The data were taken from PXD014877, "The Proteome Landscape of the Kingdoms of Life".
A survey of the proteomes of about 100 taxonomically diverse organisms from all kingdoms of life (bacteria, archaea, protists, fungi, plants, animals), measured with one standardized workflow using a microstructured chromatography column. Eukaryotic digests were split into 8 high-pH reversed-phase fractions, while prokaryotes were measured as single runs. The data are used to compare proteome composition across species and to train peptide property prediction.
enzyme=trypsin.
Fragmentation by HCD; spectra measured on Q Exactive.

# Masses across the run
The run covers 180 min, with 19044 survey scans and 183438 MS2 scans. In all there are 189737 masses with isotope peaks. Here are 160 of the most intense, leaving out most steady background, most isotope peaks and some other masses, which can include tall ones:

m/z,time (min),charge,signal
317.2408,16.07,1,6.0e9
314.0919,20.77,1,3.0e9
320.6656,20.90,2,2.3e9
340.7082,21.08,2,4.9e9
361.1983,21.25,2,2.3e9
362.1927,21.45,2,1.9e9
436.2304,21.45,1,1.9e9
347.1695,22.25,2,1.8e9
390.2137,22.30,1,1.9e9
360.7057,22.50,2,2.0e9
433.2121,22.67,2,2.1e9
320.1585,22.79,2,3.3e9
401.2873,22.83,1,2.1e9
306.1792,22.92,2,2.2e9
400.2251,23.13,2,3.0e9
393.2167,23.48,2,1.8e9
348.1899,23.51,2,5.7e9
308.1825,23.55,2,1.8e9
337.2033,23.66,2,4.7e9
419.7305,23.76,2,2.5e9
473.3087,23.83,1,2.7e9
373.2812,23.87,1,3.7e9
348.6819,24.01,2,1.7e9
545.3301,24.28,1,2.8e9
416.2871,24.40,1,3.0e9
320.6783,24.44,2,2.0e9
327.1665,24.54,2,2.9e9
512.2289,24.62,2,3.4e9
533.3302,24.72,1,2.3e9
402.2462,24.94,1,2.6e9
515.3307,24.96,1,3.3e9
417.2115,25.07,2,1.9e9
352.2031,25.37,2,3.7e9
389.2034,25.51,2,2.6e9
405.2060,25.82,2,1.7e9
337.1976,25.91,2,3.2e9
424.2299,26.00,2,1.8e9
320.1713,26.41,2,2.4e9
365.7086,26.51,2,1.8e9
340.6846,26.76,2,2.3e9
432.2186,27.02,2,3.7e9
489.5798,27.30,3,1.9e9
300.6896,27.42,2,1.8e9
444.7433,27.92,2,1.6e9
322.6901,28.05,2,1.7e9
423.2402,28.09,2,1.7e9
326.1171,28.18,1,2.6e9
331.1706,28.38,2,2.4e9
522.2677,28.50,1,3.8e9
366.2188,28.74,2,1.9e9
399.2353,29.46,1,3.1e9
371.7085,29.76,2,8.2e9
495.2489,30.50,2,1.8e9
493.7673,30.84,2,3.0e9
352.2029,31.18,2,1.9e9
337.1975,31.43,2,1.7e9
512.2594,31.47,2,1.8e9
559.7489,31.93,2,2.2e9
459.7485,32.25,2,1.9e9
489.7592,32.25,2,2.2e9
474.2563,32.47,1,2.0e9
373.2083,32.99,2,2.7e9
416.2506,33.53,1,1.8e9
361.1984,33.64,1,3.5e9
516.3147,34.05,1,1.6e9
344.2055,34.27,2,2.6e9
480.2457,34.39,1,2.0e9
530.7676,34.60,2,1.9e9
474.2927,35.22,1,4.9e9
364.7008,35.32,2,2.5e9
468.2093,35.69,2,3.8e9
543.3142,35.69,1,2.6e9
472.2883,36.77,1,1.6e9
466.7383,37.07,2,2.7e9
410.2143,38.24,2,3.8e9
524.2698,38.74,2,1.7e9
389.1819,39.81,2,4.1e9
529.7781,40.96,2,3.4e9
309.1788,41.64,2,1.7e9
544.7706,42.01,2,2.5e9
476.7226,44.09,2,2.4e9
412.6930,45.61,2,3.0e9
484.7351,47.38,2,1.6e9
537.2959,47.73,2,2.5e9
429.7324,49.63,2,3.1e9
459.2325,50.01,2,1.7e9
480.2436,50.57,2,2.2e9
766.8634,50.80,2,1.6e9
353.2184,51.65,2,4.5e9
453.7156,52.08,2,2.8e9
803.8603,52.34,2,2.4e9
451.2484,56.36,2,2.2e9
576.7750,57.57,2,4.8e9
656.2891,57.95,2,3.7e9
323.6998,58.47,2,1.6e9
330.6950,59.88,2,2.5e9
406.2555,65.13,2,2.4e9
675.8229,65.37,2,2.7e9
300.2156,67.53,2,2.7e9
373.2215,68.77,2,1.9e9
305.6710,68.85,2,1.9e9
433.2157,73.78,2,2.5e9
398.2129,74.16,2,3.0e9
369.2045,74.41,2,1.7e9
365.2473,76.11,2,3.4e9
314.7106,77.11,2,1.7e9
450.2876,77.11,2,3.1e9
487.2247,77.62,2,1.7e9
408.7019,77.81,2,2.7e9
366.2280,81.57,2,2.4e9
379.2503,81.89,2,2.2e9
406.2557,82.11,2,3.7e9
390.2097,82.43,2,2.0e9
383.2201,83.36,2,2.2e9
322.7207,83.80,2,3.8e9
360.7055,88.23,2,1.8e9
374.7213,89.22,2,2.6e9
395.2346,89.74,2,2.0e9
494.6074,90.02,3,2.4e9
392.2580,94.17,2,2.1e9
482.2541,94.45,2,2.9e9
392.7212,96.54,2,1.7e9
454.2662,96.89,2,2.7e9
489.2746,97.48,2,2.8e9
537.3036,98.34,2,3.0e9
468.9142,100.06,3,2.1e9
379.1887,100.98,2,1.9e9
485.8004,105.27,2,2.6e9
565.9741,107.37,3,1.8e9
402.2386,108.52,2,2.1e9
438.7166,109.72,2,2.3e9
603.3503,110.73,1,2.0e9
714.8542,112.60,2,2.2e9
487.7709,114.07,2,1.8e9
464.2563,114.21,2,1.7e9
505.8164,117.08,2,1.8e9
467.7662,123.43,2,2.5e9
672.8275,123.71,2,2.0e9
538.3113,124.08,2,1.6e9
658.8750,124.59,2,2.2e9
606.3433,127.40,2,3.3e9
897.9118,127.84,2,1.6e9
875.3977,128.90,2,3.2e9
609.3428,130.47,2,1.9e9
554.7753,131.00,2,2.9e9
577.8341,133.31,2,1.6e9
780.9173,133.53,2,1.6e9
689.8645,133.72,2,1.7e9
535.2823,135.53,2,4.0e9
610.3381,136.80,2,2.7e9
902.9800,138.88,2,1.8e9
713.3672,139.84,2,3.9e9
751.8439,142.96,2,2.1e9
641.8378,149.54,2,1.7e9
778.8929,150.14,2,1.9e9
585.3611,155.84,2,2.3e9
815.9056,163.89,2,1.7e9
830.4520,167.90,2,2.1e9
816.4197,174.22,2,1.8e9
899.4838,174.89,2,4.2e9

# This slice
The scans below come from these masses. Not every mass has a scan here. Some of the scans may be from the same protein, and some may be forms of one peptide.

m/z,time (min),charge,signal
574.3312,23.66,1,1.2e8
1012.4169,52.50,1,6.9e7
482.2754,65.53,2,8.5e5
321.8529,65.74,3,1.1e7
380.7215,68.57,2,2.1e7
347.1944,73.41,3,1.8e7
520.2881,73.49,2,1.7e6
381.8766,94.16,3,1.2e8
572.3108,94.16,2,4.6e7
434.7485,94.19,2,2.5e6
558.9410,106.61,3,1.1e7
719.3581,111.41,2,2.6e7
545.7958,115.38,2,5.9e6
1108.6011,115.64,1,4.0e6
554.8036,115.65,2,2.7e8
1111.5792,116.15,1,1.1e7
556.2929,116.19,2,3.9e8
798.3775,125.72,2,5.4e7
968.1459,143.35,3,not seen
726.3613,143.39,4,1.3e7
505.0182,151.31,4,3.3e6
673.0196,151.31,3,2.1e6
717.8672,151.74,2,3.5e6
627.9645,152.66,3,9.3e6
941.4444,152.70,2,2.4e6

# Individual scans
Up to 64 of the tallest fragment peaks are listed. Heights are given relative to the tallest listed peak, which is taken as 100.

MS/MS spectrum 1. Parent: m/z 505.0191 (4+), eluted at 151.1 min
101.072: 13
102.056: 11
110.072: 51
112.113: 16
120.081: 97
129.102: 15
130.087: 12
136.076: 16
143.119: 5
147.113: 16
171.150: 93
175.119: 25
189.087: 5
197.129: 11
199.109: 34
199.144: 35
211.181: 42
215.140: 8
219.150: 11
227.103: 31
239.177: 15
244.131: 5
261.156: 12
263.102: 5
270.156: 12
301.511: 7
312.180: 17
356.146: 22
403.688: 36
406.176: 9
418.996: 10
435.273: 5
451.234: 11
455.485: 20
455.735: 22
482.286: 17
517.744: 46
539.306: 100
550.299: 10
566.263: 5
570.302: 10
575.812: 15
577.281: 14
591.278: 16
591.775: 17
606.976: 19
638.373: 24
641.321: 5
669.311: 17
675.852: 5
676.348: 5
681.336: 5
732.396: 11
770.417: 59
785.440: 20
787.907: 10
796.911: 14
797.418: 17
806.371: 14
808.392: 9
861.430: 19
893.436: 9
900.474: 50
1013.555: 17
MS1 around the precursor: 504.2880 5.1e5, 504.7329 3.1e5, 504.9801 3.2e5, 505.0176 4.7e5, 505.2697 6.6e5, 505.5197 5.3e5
Fragment annotation: y1 (175.119), y2 (312.180), y4 (482.286), y5 (539.306), y5^2 (270.156), y6 (638.373), y7 (785.440), y8 (900.474), y9 (1013.555), y10^2 (575.812), y12^2 (675.852), y13^2 (732.396), y15^2 (861.430), y16^3 (606.976), y16^4 (455.485), b2 (199.144), b15^2 (796.911), b10-18^2 (550.299), b12-18^2 (681.336), b15-18^2 (787.907), a2 (171.150), int VP (197.129), int PE-28 (199.109), int PE (227.103), int DF (263.102), int PEE (356.146), int LAEH (451.234), int PEELAE (669.311), immonium E (102.056), immonium H (110.072), immonium F (120.081), y16^4+i (455.735), y12^2+i (676.348), b15^2+i (797.418)
Peptide call: VVPEELAEHIDFVGGLHR
Chance of being right: 99%

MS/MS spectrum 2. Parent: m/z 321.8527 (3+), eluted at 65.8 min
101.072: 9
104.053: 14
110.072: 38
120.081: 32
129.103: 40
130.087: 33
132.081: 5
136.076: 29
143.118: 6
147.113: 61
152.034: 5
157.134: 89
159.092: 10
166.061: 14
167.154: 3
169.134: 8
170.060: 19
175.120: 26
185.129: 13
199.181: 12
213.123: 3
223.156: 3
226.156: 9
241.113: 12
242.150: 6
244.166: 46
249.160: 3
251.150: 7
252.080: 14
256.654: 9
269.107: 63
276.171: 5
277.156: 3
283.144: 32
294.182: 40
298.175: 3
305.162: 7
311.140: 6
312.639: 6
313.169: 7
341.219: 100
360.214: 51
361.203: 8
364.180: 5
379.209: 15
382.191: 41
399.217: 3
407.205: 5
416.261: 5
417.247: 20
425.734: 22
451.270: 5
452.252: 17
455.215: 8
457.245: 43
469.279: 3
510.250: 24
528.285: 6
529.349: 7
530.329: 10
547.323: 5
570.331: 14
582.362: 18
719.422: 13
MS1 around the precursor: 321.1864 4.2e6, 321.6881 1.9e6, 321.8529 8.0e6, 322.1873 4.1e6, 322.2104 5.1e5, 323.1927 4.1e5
Fragment annotation: y1 (147.113), y2 (244.166), y3 (341.219), y4 (469.279), y5 (582.362), y6 (719.422), y6^2 (360.214), y7^2 (425.734), b3 (382.191), y1-18 (129.103), y1-17 (130.087), y2-18 (226.156), y4-18 (451.270), y4-17 (452.252), b3-18 (364.180), int HIQ (379.209), int MHIQ (510.250), immonium Q (101.072), immonium M (104.053), immonium H (110.072)
Peptide call: LMHIQPPK
Chance of being right: 99%

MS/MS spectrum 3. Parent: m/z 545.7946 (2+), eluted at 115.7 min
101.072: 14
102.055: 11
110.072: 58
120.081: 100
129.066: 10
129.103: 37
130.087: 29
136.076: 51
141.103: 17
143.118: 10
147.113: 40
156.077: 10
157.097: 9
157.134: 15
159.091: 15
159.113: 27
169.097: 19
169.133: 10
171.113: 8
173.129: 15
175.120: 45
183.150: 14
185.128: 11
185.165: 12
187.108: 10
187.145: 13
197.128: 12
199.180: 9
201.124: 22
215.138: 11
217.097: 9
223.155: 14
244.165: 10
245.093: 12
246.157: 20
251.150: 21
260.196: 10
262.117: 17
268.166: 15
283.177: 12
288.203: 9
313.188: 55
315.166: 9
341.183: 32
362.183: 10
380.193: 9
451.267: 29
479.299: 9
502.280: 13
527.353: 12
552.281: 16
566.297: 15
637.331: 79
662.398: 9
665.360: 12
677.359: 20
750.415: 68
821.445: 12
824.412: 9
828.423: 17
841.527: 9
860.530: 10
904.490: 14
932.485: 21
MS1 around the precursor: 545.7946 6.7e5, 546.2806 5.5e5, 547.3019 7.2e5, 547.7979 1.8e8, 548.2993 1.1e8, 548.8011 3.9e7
Fragment annotation: y1 (175.120), y2 (288.203), y3 (451.267), y4 (566.297), y5 (637.331), y6 (750.415), y7 (821.445), y8 (904.490), y9^2 (502.280), b2 (187.108), b4 (341.183), b2-18 (169.097), a2 (159.113), a4 (313.188), int T[-18.0106]AI (268.166), immonium Y (136.076)
Peptide call: SVT[-18.0106]AIADYIR
Chance of being right: 85%
Not ruled out: none of these - 15%

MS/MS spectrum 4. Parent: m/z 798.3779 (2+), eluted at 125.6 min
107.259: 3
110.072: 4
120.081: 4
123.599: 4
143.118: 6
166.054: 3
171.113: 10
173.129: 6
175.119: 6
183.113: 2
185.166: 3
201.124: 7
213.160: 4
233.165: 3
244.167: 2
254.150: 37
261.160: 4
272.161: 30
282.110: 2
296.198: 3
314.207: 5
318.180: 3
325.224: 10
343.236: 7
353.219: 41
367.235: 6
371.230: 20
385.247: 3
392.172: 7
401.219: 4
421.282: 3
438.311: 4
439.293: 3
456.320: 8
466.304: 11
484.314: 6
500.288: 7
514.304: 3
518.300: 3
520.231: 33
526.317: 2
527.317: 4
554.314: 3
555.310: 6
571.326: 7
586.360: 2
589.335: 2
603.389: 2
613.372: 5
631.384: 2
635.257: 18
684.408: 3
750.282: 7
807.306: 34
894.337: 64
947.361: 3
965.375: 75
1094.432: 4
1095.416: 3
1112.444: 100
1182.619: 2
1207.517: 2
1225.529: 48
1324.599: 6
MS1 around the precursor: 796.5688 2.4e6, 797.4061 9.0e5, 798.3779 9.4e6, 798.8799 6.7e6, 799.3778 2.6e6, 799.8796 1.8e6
Fragment annotation: y1 (175.119), y3 (392.172), y5 (520.231), y6 (635.257), y7 (750.282), y8 (807.306), y9 (894.337), y10 (965.375), y11 (1112.444), y12 (1225.529), y13 (1324.599), b2 (171.113), b3 (272.161), b4 (371.230), b5 (484.314), b6 (631.384), y10-18 (947.361), y11-18 (1094.432), y11-17 (1095.416), y12-18 (1207.517), b3-18 (254.150), b4-18 (353.219), b5-18 (466.304), b6-18 (613.372), b7-18 (684.408), a2 (143.118), a3 (244.167), a4 (343.236), a5 (456.320), a6 (603.389), int TV-28 (173.129), int TV-18 (183.113), int VL-28 (185.166), int TV (201.124), int VL (213.160), int LF-28 (233.165), int LF (261.160), int LTV-18 (296.198), int LTV (314.207), immonium F (120.081)
Peptide call: GLTVLFASGDDGAGC[+57.0215]R
Chance of being right: 99%

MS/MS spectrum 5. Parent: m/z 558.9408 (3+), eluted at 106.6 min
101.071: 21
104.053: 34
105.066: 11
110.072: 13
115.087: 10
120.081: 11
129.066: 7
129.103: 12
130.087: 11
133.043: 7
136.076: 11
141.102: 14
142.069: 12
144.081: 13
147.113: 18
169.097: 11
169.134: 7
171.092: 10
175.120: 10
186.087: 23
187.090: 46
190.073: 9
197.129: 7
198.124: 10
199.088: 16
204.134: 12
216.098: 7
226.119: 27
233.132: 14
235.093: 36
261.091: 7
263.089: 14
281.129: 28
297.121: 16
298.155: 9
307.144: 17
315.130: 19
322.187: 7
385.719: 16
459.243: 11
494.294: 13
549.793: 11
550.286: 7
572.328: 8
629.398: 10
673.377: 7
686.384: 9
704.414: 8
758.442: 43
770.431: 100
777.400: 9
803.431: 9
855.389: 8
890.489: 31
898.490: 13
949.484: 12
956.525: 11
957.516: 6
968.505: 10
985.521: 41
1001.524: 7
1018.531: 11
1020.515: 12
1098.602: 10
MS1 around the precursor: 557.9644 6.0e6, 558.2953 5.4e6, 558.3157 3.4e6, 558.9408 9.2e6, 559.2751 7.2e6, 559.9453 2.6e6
Fragment annotation: y1 (175.120), y2 (322.187), y3 (459.243), y4 (572.328), y5 (673.377), y6 (770.431), y6^2 (385.719), y7 (898.490), y8 (985.521), y9 (1098.602), b2 (263.089), a2 (235.093), int EGQ-18 (297.121), int EGQ (315.130), immonium Q (101.071), immonium M (104.053), immonium H (110.072), immonium F (120.081)
Peptide call: MMEGQISQPTLHFR
Chance of being right: 99%

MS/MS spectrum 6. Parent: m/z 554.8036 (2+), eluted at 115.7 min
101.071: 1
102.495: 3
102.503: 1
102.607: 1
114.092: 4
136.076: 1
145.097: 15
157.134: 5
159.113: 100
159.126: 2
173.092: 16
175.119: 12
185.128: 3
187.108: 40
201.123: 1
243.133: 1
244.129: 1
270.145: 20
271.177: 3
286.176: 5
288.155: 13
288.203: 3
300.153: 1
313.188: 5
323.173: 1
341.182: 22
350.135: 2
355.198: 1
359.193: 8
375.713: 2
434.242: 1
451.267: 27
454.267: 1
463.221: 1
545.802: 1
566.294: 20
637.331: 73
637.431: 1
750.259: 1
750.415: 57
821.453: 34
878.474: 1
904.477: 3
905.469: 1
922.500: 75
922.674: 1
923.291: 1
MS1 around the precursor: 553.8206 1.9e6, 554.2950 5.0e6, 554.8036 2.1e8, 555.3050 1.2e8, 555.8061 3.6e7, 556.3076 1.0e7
Against scan 3, this peptide measures about 18.02 Da heavier. Shared peaks include that scan's b2, y1, y2, y3, y4, y5, y6 and y7. Moved by the same mass: that scan's b4 to 359.193, y8 to 922.500.
Fragment annotation: y1 (175.119), y2 (288.203), y3 (451.267), y4 (566.294), y5 (637.331), y6 (750.415), y6^2 (375.713), y7 (821.453), y8 (922.500), b2 (187.108), b3 (288.155), b4 (359.193), y2-17 (271.177), y3-17 (434.242), y8-17 (905.469), b3-18 (270.145), b4-18 (341.182), b5-18 (454.267), a2 (159.113), prec-18^2 (545.802), int TA-28 (145.097), int AI-28 (157.134), int TA (173.092), int AI (185.128), int VT (201.123), int TAI (286.176), int IAD (300.153), int ADY (350.135), int IADY (463.221), immonium Y (136.076)
Peptide call: SVTAIADYIR
Chance of being right: 99%

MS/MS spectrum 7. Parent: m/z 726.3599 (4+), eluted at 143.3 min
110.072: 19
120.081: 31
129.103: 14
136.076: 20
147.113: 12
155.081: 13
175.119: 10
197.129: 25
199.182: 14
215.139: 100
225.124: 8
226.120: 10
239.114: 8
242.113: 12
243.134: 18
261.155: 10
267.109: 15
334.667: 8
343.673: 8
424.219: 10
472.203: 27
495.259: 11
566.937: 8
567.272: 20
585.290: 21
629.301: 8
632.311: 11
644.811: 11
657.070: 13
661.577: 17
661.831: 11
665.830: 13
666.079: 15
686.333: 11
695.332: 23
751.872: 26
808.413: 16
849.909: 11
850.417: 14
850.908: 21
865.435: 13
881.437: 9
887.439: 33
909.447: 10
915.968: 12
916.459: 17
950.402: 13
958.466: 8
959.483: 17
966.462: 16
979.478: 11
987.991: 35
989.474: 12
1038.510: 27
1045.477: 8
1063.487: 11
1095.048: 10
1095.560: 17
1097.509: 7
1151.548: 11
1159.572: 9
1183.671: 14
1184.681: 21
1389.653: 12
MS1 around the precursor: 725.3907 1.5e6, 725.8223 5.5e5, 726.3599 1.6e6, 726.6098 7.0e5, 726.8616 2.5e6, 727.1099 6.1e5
Fragment annotation: y1 (147.113), y2 (261.155), y3 (424.219), y4 (495.259), y5 (632.311), y9 (1151.548), y10^2 (644.811), y11 (1389.653), y11^2 (695.332), y12^2 (751.872), y13^2 (808.413), y14^2 (865.435), y15^2 (915.968), y16^2 (959.483), y17^2 (987.991), y18^2 (1038.510), y19^2 (1095.048), y20^2 (1159.572), y24^3 (887.439), y24^4 (665.830), b2 (243.134), b6 (585.290), b24^3 (881.437), y1-18 (129.103), y11-18^2 (686.333), y17-17^2 (979.478), b2-18 (225.124), b6-18 (567.272), a2 (215.139), int PG (155.081), int TH (239.114), int PGS (242.113), int EH (267.109), int PGSTE (472.203), immonium H (110.072), immonium Y (136.076), y24^4+i (666.079)
Peptide call: ELPGSTELTGSTNLITHYNLEHAYNK
Chance of being right: 99%

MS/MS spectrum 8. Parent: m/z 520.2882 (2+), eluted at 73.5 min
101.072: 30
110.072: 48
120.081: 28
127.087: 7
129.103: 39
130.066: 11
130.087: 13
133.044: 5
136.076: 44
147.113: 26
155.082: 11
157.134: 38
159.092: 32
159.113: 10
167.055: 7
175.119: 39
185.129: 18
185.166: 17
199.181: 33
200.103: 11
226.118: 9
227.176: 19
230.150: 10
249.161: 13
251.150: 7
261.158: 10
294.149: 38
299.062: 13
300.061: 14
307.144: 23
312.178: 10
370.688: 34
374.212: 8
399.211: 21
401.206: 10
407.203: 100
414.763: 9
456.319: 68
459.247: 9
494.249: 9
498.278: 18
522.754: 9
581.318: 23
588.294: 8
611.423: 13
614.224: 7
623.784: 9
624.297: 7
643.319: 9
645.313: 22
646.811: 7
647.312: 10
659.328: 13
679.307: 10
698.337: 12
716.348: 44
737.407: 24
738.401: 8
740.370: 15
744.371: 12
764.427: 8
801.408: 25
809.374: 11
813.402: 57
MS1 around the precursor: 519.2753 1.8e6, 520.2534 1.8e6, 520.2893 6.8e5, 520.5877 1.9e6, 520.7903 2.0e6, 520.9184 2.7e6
Fragment annotation: y1 (175.119), y2 (312.178), y3 (459.247), y4 (588.294), y5 (659.328), y6 (716.348), y7 (813.402), y7^2 (407.203), b2 (227.176), y6-18 (698.337), a2 (199.181), int PGA (226.118), immonium H (110.072), immonium F (120.081)
Peptide call: LLPGAEFHR
Chance of being right: 99%
Another precursor seems to contribute: LAQSNGWGVM[+15.9949]VSHR, 3+, precursor 519.92. Ions: b2 (185.129), y3 (399.211), y4 (498.278), y5 (645.313), y7 (801.408)

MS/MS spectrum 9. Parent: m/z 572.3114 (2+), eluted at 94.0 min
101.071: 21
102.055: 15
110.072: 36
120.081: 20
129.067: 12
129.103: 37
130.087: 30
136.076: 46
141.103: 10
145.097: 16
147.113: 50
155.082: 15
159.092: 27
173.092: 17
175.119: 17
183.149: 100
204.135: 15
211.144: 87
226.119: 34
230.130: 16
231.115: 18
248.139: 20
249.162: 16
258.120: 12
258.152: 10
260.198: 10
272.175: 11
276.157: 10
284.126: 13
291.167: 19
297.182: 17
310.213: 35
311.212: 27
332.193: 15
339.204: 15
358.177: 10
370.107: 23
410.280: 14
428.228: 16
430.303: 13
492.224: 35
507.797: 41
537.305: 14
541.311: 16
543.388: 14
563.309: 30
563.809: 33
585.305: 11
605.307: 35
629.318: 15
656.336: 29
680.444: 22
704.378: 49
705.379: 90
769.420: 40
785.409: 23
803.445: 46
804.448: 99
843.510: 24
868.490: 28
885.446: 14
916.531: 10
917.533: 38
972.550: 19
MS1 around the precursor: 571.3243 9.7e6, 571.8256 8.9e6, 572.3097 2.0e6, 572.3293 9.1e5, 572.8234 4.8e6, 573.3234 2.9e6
Fragment annotation: y1 (147.113), y2 (204.135), y3 (291.167), y4 (428.228), y5 (541.311), y6 (656.336), y7 (769.420), y8 (868.490), y1-18 (129.103), y1-17 (130.087), b3-17 (358.177), b5-18 (585.305), a1 (101.071), a2 (248.139), prec-18^2 (563.309), immonium H (110.072), immonium F (120.081), prec-18^2+i (563.809)
Peptide call: QFVLDLHSGK
Chance of being right: 99%
Another precursor seems to contribute: GAPLVVIC[+57.0215]QGK, 2+, precursor 571.32. Ions: b2 (129.067), b3 (226.119), y3 (332.193), b4 (339.204), y4 (492.224), y5 (605.307), y6 (704.378), y7 (803.445), y8 (916.531)

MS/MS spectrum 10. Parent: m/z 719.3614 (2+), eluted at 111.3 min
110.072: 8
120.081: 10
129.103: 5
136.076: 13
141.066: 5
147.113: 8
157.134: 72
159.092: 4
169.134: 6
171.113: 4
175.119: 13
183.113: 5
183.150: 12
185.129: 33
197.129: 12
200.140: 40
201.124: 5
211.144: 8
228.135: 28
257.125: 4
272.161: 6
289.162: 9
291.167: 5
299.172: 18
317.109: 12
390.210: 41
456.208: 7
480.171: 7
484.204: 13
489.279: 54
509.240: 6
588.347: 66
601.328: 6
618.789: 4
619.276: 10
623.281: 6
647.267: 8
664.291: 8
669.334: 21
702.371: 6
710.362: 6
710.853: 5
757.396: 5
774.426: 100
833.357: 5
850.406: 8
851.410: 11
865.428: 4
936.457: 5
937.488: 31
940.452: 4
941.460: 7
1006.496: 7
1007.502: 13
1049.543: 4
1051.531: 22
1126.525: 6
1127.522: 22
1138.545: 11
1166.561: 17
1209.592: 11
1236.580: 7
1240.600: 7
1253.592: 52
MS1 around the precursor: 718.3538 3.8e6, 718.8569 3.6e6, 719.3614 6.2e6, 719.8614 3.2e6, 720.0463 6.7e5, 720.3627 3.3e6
Fragment annotation: y1 (175.119), y2 (289.162), y3 (390.210), y4 (489.279), y5 (588.347), y6 (774.426), y7 (937.488), y8 (1051.531), y9 (1166.561), y10 (1253.592), b2 (185.129), b3 (272.161), b6 (664.291), y6-17 (757.396), y10-17^2 (618.789), b5-17 (484.204), b6-17 (647.267), a2 (157.134), prec-18^2 (710.362), prec-17^2 (710.853), int LS-18 (183.113), int LS (201.124), int SDN (317.109), int SDNY (480.171), immonium Y (136.076), immonium W (159.092)
Peptide call: ALSDNYWVVTNR
Chance of being right: 99%

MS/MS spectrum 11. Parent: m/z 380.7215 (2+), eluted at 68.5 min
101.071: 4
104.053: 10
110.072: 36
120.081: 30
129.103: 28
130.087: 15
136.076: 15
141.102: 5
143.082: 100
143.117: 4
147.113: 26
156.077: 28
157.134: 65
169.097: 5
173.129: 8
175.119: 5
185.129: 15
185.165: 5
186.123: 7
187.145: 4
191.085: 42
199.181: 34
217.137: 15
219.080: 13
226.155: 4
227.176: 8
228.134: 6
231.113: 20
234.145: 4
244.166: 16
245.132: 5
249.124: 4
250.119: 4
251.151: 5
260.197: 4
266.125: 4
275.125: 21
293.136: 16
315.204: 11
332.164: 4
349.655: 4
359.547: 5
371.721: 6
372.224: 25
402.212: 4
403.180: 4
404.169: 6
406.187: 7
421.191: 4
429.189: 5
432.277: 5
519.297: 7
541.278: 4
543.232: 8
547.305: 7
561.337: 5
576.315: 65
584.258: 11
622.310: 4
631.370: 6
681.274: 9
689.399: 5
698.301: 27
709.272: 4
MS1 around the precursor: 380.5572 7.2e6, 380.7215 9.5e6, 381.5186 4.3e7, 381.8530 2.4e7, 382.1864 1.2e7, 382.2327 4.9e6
Fragment annotation: y1 (147.113), y3 (315.204), y4 (372.224), y5 (519.297), y6 (576.315), y7 (689.399), b2 (185.129), y1-18 (129.103), y1-17 (130.087), a2 (157.134), prec-18^2 (371.721), immonium F (120.081)
Peptide call: ALGFGPAK
Chance of being right: 95%

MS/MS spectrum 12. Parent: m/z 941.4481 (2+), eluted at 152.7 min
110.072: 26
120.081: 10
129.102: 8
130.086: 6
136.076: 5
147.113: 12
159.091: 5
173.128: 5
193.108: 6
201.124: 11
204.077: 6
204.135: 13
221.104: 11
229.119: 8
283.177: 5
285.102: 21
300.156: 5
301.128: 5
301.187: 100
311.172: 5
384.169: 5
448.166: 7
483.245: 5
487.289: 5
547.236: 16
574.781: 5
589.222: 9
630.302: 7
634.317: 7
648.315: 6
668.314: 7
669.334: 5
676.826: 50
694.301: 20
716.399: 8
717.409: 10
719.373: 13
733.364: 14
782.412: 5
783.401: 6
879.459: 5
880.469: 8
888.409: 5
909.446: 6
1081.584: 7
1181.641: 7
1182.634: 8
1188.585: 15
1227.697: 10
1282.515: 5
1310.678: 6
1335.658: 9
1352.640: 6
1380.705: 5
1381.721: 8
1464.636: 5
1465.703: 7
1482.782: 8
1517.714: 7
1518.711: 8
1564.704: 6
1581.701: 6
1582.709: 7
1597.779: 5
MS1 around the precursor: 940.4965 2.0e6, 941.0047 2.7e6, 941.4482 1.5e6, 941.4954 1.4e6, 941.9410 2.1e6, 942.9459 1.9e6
Fragment annotation: y1 (147.113), y2 (204.135), y3 (301.187), y5 (487.289), y11 (1188.585), y12 (1335.658), y14 (1597.779), b2 (285.102), b3 (448.166), b4 (547.236), b5 (694.301), b10 (1282.515), b13 (1581.701), y1-18 (129.102), y1-17 (130.086), y3-18 (283.177), b2-64 (221.104), b3-64 (384.169), b5-64 (630.302), b12-18 (1464.636), b13-64 (1517.714), prec-64^2 (909.446), int LS-28 (173.128), int LS (201.124), int DL (229.119), int PDFND (589.222), immonium H (110.072), immonium F (120.081), immonium Y (136.076), b13-64+i (1518.711), b13+i (1582.709)
Peptide call: HM[+15.9949]YVFPDFNDLSVPGK
Chance of being right: 99%

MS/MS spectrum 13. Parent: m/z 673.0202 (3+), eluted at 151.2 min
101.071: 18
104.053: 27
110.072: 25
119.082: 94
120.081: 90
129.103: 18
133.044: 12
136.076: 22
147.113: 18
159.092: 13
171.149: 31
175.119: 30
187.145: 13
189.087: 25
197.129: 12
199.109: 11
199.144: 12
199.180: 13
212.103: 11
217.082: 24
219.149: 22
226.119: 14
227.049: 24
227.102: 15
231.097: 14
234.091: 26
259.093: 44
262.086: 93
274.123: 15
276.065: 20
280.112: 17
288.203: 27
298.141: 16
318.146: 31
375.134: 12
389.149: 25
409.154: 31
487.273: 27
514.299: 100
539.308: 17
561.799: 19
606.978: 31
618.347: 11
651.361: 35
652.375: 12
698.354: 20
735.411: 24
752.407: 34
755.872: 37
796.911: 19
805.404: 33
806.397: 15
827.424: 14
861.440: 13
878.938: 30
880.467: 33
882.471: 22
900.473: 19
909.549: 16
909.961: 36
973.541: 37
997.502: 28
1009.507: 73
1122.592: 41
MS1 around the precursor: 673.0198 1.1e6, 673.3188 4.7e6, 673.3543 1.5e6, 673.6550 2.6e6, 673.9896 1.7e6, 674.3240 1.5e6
The same neutral mass as scan 1, at another charge and at about the same time. The peaks in common include scan 1's b2, b15^2, y1, y5, y8, y15^2 and y16^3.
Fragment annotation: y1 (175.119), y5 (539.308), y8 (900.473), y15^2 (861.440), y16^2 (909.961), y16^3 (606.978), b2 (199.144), b15^2 (796.911), y8-18 (882.471), a2 (171.149), immonium H (110.072), immonium F (120.081)
Peptide call: VVPEELAEHIDFVGGLHR
Chance of being right: 75%
Not ruled out: none of these - 25%

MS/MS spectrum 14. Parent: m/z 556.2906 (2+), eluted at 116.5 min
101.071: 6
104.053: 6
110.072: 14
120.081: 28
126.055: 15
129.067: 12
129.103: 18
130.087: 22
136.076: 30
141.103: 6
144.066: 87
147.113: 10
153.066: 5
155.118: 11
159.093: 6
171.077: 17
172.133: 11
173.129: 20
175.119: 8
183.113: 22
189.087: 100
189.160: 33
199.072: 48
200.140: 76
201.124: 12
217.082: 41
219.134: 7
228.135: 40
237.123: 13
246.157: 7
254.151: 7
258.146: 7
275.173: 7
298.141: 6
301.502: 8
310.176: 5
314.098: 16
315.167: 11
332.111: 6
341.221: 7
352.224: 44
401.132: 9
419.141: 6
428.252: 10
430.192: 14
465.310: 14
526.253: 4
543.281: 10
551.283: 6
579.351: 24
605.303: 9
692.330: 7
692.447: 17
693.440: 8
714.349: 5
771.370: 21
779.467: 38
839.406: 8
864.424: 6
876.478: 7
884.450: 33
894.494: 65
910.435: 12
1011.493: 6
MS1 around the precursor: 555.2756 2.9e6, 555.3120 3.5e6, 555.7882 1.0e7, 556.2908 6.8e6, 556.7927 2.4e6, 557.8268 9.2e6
Fragment annotation: y1 (147.113), y2 (275.173), y4 (551.283), y5 (714.349), y6 (771.370), y7 (884.450), b2 (228.135), b3 (341.221), y1-18 (129.103), y1-17 (130.087), y2-17 (258.146), a2 (200.140), immonium Q (101.071), immonium F (120.081), immonium Y (136.076)
Peptide call: NIIGYFEQK
Chance of being right: 90%

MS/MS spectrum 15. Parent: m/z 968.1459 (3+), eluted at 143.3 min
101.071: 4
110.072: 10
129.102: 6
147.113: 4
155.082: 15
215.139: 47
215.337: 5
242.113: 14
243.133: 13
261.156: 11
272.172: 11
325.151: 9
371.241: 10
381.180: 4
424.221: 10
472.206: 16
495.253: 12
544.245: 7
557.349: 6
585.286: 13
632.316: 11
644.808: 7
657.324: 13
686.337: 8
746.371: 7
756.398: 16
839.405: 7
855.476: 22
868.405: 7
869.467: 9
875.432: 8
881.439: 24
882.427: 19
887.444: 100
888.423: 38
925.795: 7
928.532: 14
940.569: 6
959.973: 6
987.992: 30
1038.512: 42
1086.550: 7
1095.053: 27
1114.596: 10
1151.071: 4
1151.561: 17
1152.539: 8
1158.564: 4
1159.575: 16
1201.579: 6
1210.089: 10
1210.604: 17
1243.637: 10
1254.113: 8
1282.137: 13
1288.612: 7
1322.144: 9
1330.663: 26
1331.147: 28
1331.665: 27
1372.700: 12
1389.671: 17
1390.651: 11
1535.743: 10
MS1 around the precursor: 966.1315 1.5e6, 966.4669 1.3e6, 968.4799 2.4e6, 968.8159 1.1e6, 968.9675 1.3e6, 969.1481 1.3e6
Same neutral mass as scan 7, at another charge and at about the same time. Shared peaks include scan 7's y5, y9, y10^2, y11, y17^2, y18^2, y19^2 and y20^2.
Fragment annotation: y1 (147.113), y2 (261.156), y3 (424.221), y4 (495.253), y5 (632.316), y6^2 (381.180), y9 (1151.561), y10 (1288.612), y10^2 (644.808), y11 (1389.671), y17^2 (987.992), y18^2 (1038.512), y19^2 (1095.053), y20^2 (1159.575), y21^2 (1210.089), y23^2 (1282.137), y24^2 (1330.663), b2 (243.133), b6 (585.286), y1-18 (129.102), y11-18^2 (686.337), y19-17^2 (1086.550), y20-17^2 (1151.071), y21-17^2 (1201.579), y24-17^2 (1322.144), a2 (215.139), int PG (155.082), int PGS (242.113), int PGSTE (472.206), immonium H (110.072)
Peptide call: ELPGSTELTGSTNLITHYNLEHAYNK
Chance of being right: 99%

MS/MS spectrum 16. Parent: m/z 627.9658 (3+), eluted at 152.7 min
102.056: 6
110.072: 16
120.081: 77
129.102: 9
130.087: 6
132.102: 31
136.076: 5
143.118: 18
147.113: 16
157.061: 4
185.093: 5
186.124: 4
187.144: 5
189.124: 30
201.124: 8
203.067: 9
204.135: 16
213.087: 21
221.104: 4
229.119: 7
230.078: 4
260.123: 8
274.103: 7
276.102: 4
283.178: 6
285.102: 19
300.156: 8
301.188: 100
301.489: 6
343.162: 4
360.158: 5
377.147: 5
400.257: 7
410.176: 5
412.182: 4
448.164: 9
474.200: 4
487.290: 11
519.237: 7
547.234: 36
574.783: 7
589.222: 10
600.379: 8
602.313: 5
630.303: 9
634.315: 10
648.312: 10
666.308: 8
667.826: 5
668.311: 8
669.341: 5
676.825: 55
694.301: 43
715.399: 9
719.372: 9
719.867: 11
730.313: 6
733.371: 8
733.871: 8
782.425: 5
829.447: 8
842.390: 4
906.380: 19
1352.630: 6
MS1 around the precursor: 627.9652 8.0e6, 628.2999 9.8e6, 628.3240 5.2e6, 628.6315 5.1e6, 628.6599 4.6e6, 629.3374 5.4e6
Same neutral mass as scan 12, in a different charge state and at about the same time. Recurring here: scan 12's b2, b3, b4, b5, y1, y2, y3 and y5.
Fragment annotation: y1 (147.113), y2 (204.135), y3 (301.188), y4 (400.257), y5 (487.290), y6 (600.379), y7 (715.399), y8 (829.447), b2 (285.102), b3 (448.164), b4 (547.234), b5 (694.301), b7 (906.380), y1-18 (129.102), y1-17 (130.087), y2-18 (186.124), y3-18 (283.178), b2-64 (221.104), b5-64 (630.303), b7-64 (842.390), a4 (519.237), a5 (666.308), int PD-28 (185.093), int LS (201.124), int PD (213.087), int DL (229.119), int ND (230.078), int NDL (343.162), int FPD (360.158), int DFN (377.147), int M[+15.9949]YV (410.176), int PDFN (474.200), immonium H (110.072), immonium F (120.081), immonium Y (136.076)
Peptide call: HM[+15.9949]YVFPDFNDLSVPGK
Chance of being right: 99%

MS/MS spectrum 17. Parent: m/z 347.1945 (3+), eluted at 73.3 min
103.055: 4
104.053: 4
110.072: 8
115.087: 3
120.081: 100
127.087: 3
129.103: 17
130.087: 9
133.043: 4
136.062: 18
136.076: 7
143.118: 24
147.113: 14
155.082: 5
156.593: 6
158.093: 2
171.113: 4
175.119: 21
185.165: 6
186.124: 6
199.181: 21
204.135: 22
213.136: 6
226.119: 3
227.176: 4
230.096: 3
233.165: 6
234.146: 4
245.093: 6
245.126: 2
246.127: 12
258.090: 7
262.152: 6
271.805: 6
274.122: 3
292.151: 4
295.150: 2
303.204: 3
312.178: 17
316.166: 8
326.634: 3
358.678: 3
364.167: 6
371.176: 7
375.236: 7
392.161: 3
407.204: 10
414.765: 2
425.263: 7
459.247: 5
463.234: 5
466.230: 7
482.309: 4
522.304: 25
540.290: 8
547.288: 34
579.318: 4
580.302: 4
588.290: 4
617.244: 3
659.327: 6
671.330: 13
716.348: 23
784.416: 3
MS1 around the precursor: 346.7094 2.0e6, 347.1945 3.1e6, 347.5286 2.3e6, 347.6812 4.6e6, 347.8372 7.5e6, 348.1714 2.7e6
Same neutral mass as scan 8, at another charge and at about the same time. The peaks in common include that scan's b2, y1, y2, y3, y4, y5, y6 and y7^2.
Fragment annotation: y1 (175.119), y2 (312.178), y2^2 (156.593), y3 (459.247), y4 (588.290), y5 (659.327), y6 (716.348), y6^2 (358.678), y7^2 (407.204), y7^3 (271.805), b2 (227.176), y1-17 (158.093), y2-17 (295.150), a2 (199.181), int PGA (226.119), immonium H (110.072), immonium F (120.081)
Peptide call: LLPGAEFHR
Chance of being right: 99%

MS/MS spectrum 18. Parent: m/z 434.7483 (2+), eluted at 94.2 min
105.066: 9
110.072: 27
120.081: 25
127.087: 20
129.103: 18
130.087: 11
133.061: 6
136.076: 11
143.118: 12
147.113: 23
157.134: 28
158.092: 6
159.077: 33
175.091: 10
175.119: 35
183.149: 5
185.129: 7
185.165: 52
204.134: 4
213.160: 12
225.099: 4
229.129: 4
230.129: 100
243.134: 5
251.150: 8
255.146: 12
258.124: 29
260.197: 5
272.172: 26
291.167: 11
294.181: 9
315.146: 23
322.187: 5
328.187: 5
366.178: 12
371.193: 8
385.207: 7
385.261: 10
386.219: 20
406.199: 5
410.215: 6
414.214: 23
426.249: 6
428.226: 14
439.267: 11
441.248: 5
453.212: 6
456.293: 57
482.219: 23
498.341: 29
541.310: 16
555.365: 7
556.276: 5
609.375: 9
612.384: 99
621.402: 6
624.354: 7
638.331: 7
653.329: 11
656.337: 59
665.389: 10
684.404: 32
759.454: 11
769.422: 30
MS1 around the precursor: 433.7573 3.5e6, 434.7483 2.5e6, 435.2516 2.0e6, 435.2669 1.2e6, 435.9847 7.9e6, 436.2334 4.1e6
Compared with scan 9, the neutral mass is about 275.13 Da lighter. The two peak together, so the shorter may have broken off the longer in the ion source. Recurring here: that scan's y1, y2, y3, y4, y5, y6 and y7.
Fragment annotation: y1 (147.113), y2 (204.134), y3 (291.167), y4 (428.226), y5 (541.310), y6 (656.337), y7 (769.422), b2 (213.160), b3 (328.187), y1-18 (129.103), y1-17 (130.087), y4-18 (410.215), y6-18 (638.331), a2 (185.165), int DLH (366.178), int DLHS (453.212), immonium H (110.072)
Peptide call: VLDLHSGK
Chance of being right: 95%
Not ruled out: VLDLHGSK - 5%
More than one peptide fits the precursor and some of the fragments.

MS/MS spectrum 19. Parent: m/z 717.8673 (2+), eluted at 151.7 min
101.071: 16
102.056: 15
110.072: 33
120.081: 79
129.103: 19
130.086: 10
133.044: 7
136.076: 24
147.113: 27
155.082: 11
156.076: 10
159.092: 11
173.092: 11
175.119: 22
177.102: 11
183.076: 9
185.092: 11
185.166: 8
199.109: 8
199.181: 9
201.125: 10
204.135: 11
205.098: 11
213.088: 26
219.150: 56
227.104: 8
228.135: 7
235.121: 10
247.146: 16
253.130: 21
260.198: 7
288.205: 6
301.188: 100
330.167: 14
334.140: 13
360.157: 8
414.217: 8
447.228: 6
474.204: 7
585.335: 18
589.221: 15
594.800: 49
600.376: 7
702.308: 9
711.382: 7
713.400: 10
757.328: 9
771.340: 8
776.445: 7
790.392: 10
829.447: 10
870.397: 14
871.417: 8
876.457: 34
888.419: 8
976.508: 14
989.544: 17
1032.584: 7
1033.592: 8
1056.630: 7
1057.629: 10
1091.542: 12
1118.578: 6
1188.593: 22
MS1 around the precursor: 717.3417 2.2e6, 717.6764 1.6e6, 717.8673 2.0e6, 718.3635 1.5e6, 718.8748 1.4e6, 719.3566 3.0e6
Compared with scan 16, this peptide measures about 447.16 Da lighter. Recurring here: scan 16's y1, y2, y3, y6 and y8. Moved by the same mass: that scan's b5 to 247.146 (b2 here).
Fragment annotation: y1 (147.113), y2 (204.135), y3 (301.188), y6 (600.376), y8 (829.447), y9 (976.508), y10 (1091.542), y11 (1188.593), y11^2 (594.800), b2 (247.146), y1-18 (129.103), y1-17 (130.086), a2 (219.150), int PG (155.082), int PD-28 (185.092), int LS (201.125), int PD (213.088), int FPD (360.157), int PDFNDL (702.308), immonium F (120.081)
Peptide call: VFPDFNDLSVPGK
Chance of being right: 99%

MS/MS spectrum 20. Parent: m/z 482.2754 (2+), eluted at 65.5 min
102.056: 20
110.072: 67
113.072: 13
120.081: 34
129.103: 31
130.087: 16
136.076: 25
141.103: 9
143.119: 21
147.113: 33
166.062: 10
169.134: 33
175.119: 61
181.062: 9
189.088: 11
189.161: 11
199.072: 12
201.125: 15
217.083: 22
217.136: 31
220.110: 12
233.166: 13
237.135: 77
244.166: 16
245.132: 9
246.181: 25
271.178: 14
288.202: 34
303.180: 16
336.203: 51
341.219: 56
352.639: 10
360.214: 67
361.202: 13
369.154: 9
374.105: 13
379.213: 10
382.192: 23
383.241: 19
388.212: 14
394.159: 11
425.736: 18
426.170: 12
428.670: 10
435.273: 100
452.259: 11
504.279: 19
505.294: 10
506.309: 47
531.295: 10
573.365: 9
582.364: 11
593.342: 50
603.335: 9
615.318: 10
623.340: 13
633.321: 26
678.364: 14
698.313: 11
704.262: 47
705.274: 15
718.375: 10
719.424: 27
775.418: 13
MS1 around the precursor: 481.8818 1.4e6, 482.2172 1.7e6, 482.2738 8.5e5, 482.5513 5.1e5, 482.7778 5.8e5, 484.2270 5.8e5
The same neutral mass as scan 2, in a different charge state and at about the same time. The peaks in common include scan 2's b3, y1, y2, y3, y5, y6, y6^2 and y7^2.
Fragment annotation: y1 (147.113), y2 (244.166), y3 (341.219), y5 (582.364), y6 (719.424), y6^2 (360.214), y7^2 (425.736), b2 (245.132), b3 (382.192), b5 (623.340), y1-18 (129.103), y1-17 (130.087), y4-17 (452.259), a2 (217.136), int HIQ (379.213), immonium H (110.072)
Peptide call: LMHIQPPK
Chance of being right: 99%
Another precursor seems to contribute: SGSHGYDM[+15.9949]SAFIR, 3+, precursor 481.88. Ions: y1 (175.119), y2 (288.202), b4 (369.154), y3 (435.273), y4 (506.309), y5 (593.342), b7 (704.262)

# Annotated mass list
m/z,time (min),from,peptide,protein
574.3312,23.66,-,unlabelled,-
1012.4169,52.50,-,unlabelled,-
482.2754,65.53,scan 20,LMHIQPPK,MED19 (or a close relative)
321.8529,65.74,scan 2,LMHIQPPK,MED19 (or a close relative)
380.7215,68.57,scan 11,ALGFGPAK,MED19
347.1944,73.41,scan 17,LLPGAEFHR,TPP1
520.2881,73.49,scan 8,LLPGAEFHR,TPP1
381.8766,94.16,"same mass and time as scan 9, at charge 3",QFVLDLHSGK,ERP44
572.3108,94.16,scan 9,QFVLDLHSGK,ERP44
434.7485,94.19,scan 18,VLDLHSGK,ERP44
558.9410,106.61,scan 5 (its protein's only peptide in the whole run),MMEGQISQPTLHFR,TAX1BP1 (rests on one peptide)
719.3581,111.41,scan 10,ALSDNYWVVTNR,TPP1
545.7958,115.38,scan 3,SVT[-18.0106]AIADYIR,ERP44
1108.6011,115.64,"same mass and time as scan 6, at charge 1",SVTAIADYIR,ERP44
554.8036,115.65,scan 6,SVTAIADYIR,ERP44
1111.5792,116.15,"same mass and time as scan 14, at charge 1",NIIGYFEQK,ERP44
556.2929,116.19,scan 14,NIIGYFEQK,ERP44
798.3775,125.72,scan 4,GLTVLFASGDDGAGC[+57.0215]R,TPP1
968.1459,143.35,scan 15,ELPGSTELTGSTNLITHYNLEHAYNK,MED19
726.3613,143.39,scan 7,ELPGSTELTGSTNLITHYNLEHAYNK,MED19
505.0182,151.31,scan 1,VVPEELAEHIDFVGGLHR,TPP1
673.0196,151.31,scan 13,VVPEELAEHIDFVGGLHR (uncertain),"TPP1, if the peptide is right"
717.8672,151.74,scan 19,VFPDFNDLSVPGK,ERP44
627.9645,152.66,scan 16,HM[+15.9949]YVFPDFNDLSVPGK,ERP44
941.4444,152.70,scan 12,HM[+15.9949]YVFPDFNDLSVPGK,ERP44

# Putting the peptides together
- Scans 1, 4, 8, 10 and 17: 4 peptides of Tripeptidyl-peptidase 1 (TPP1, A0A8V0XEP8). These scans cover residues 137-145, 161-178, 358-373 and 462-473 of its 575 residues. Scan 13 may belong here too.
- Scans 2, 7, 11, 15 and 20: 3 peptides of Mediator of RNA polymerase II transcription subunit 19 (MED19, A0A8V1A7Y5). These scans cover residues 21-28, 63-88 and 158-165 of its 237 residues. 1 of the peptides could also come from a close relative.
- Scans 3, 6, 9, 12, 14, 16, 18 and 19: 6 peptides of Endoplasmic reticulum resident protein 44 (ERP44, A0A8V0XZJ3). These scans cover residues 127-136, 161-169, 327-342 and 345-354 of its 405 residues.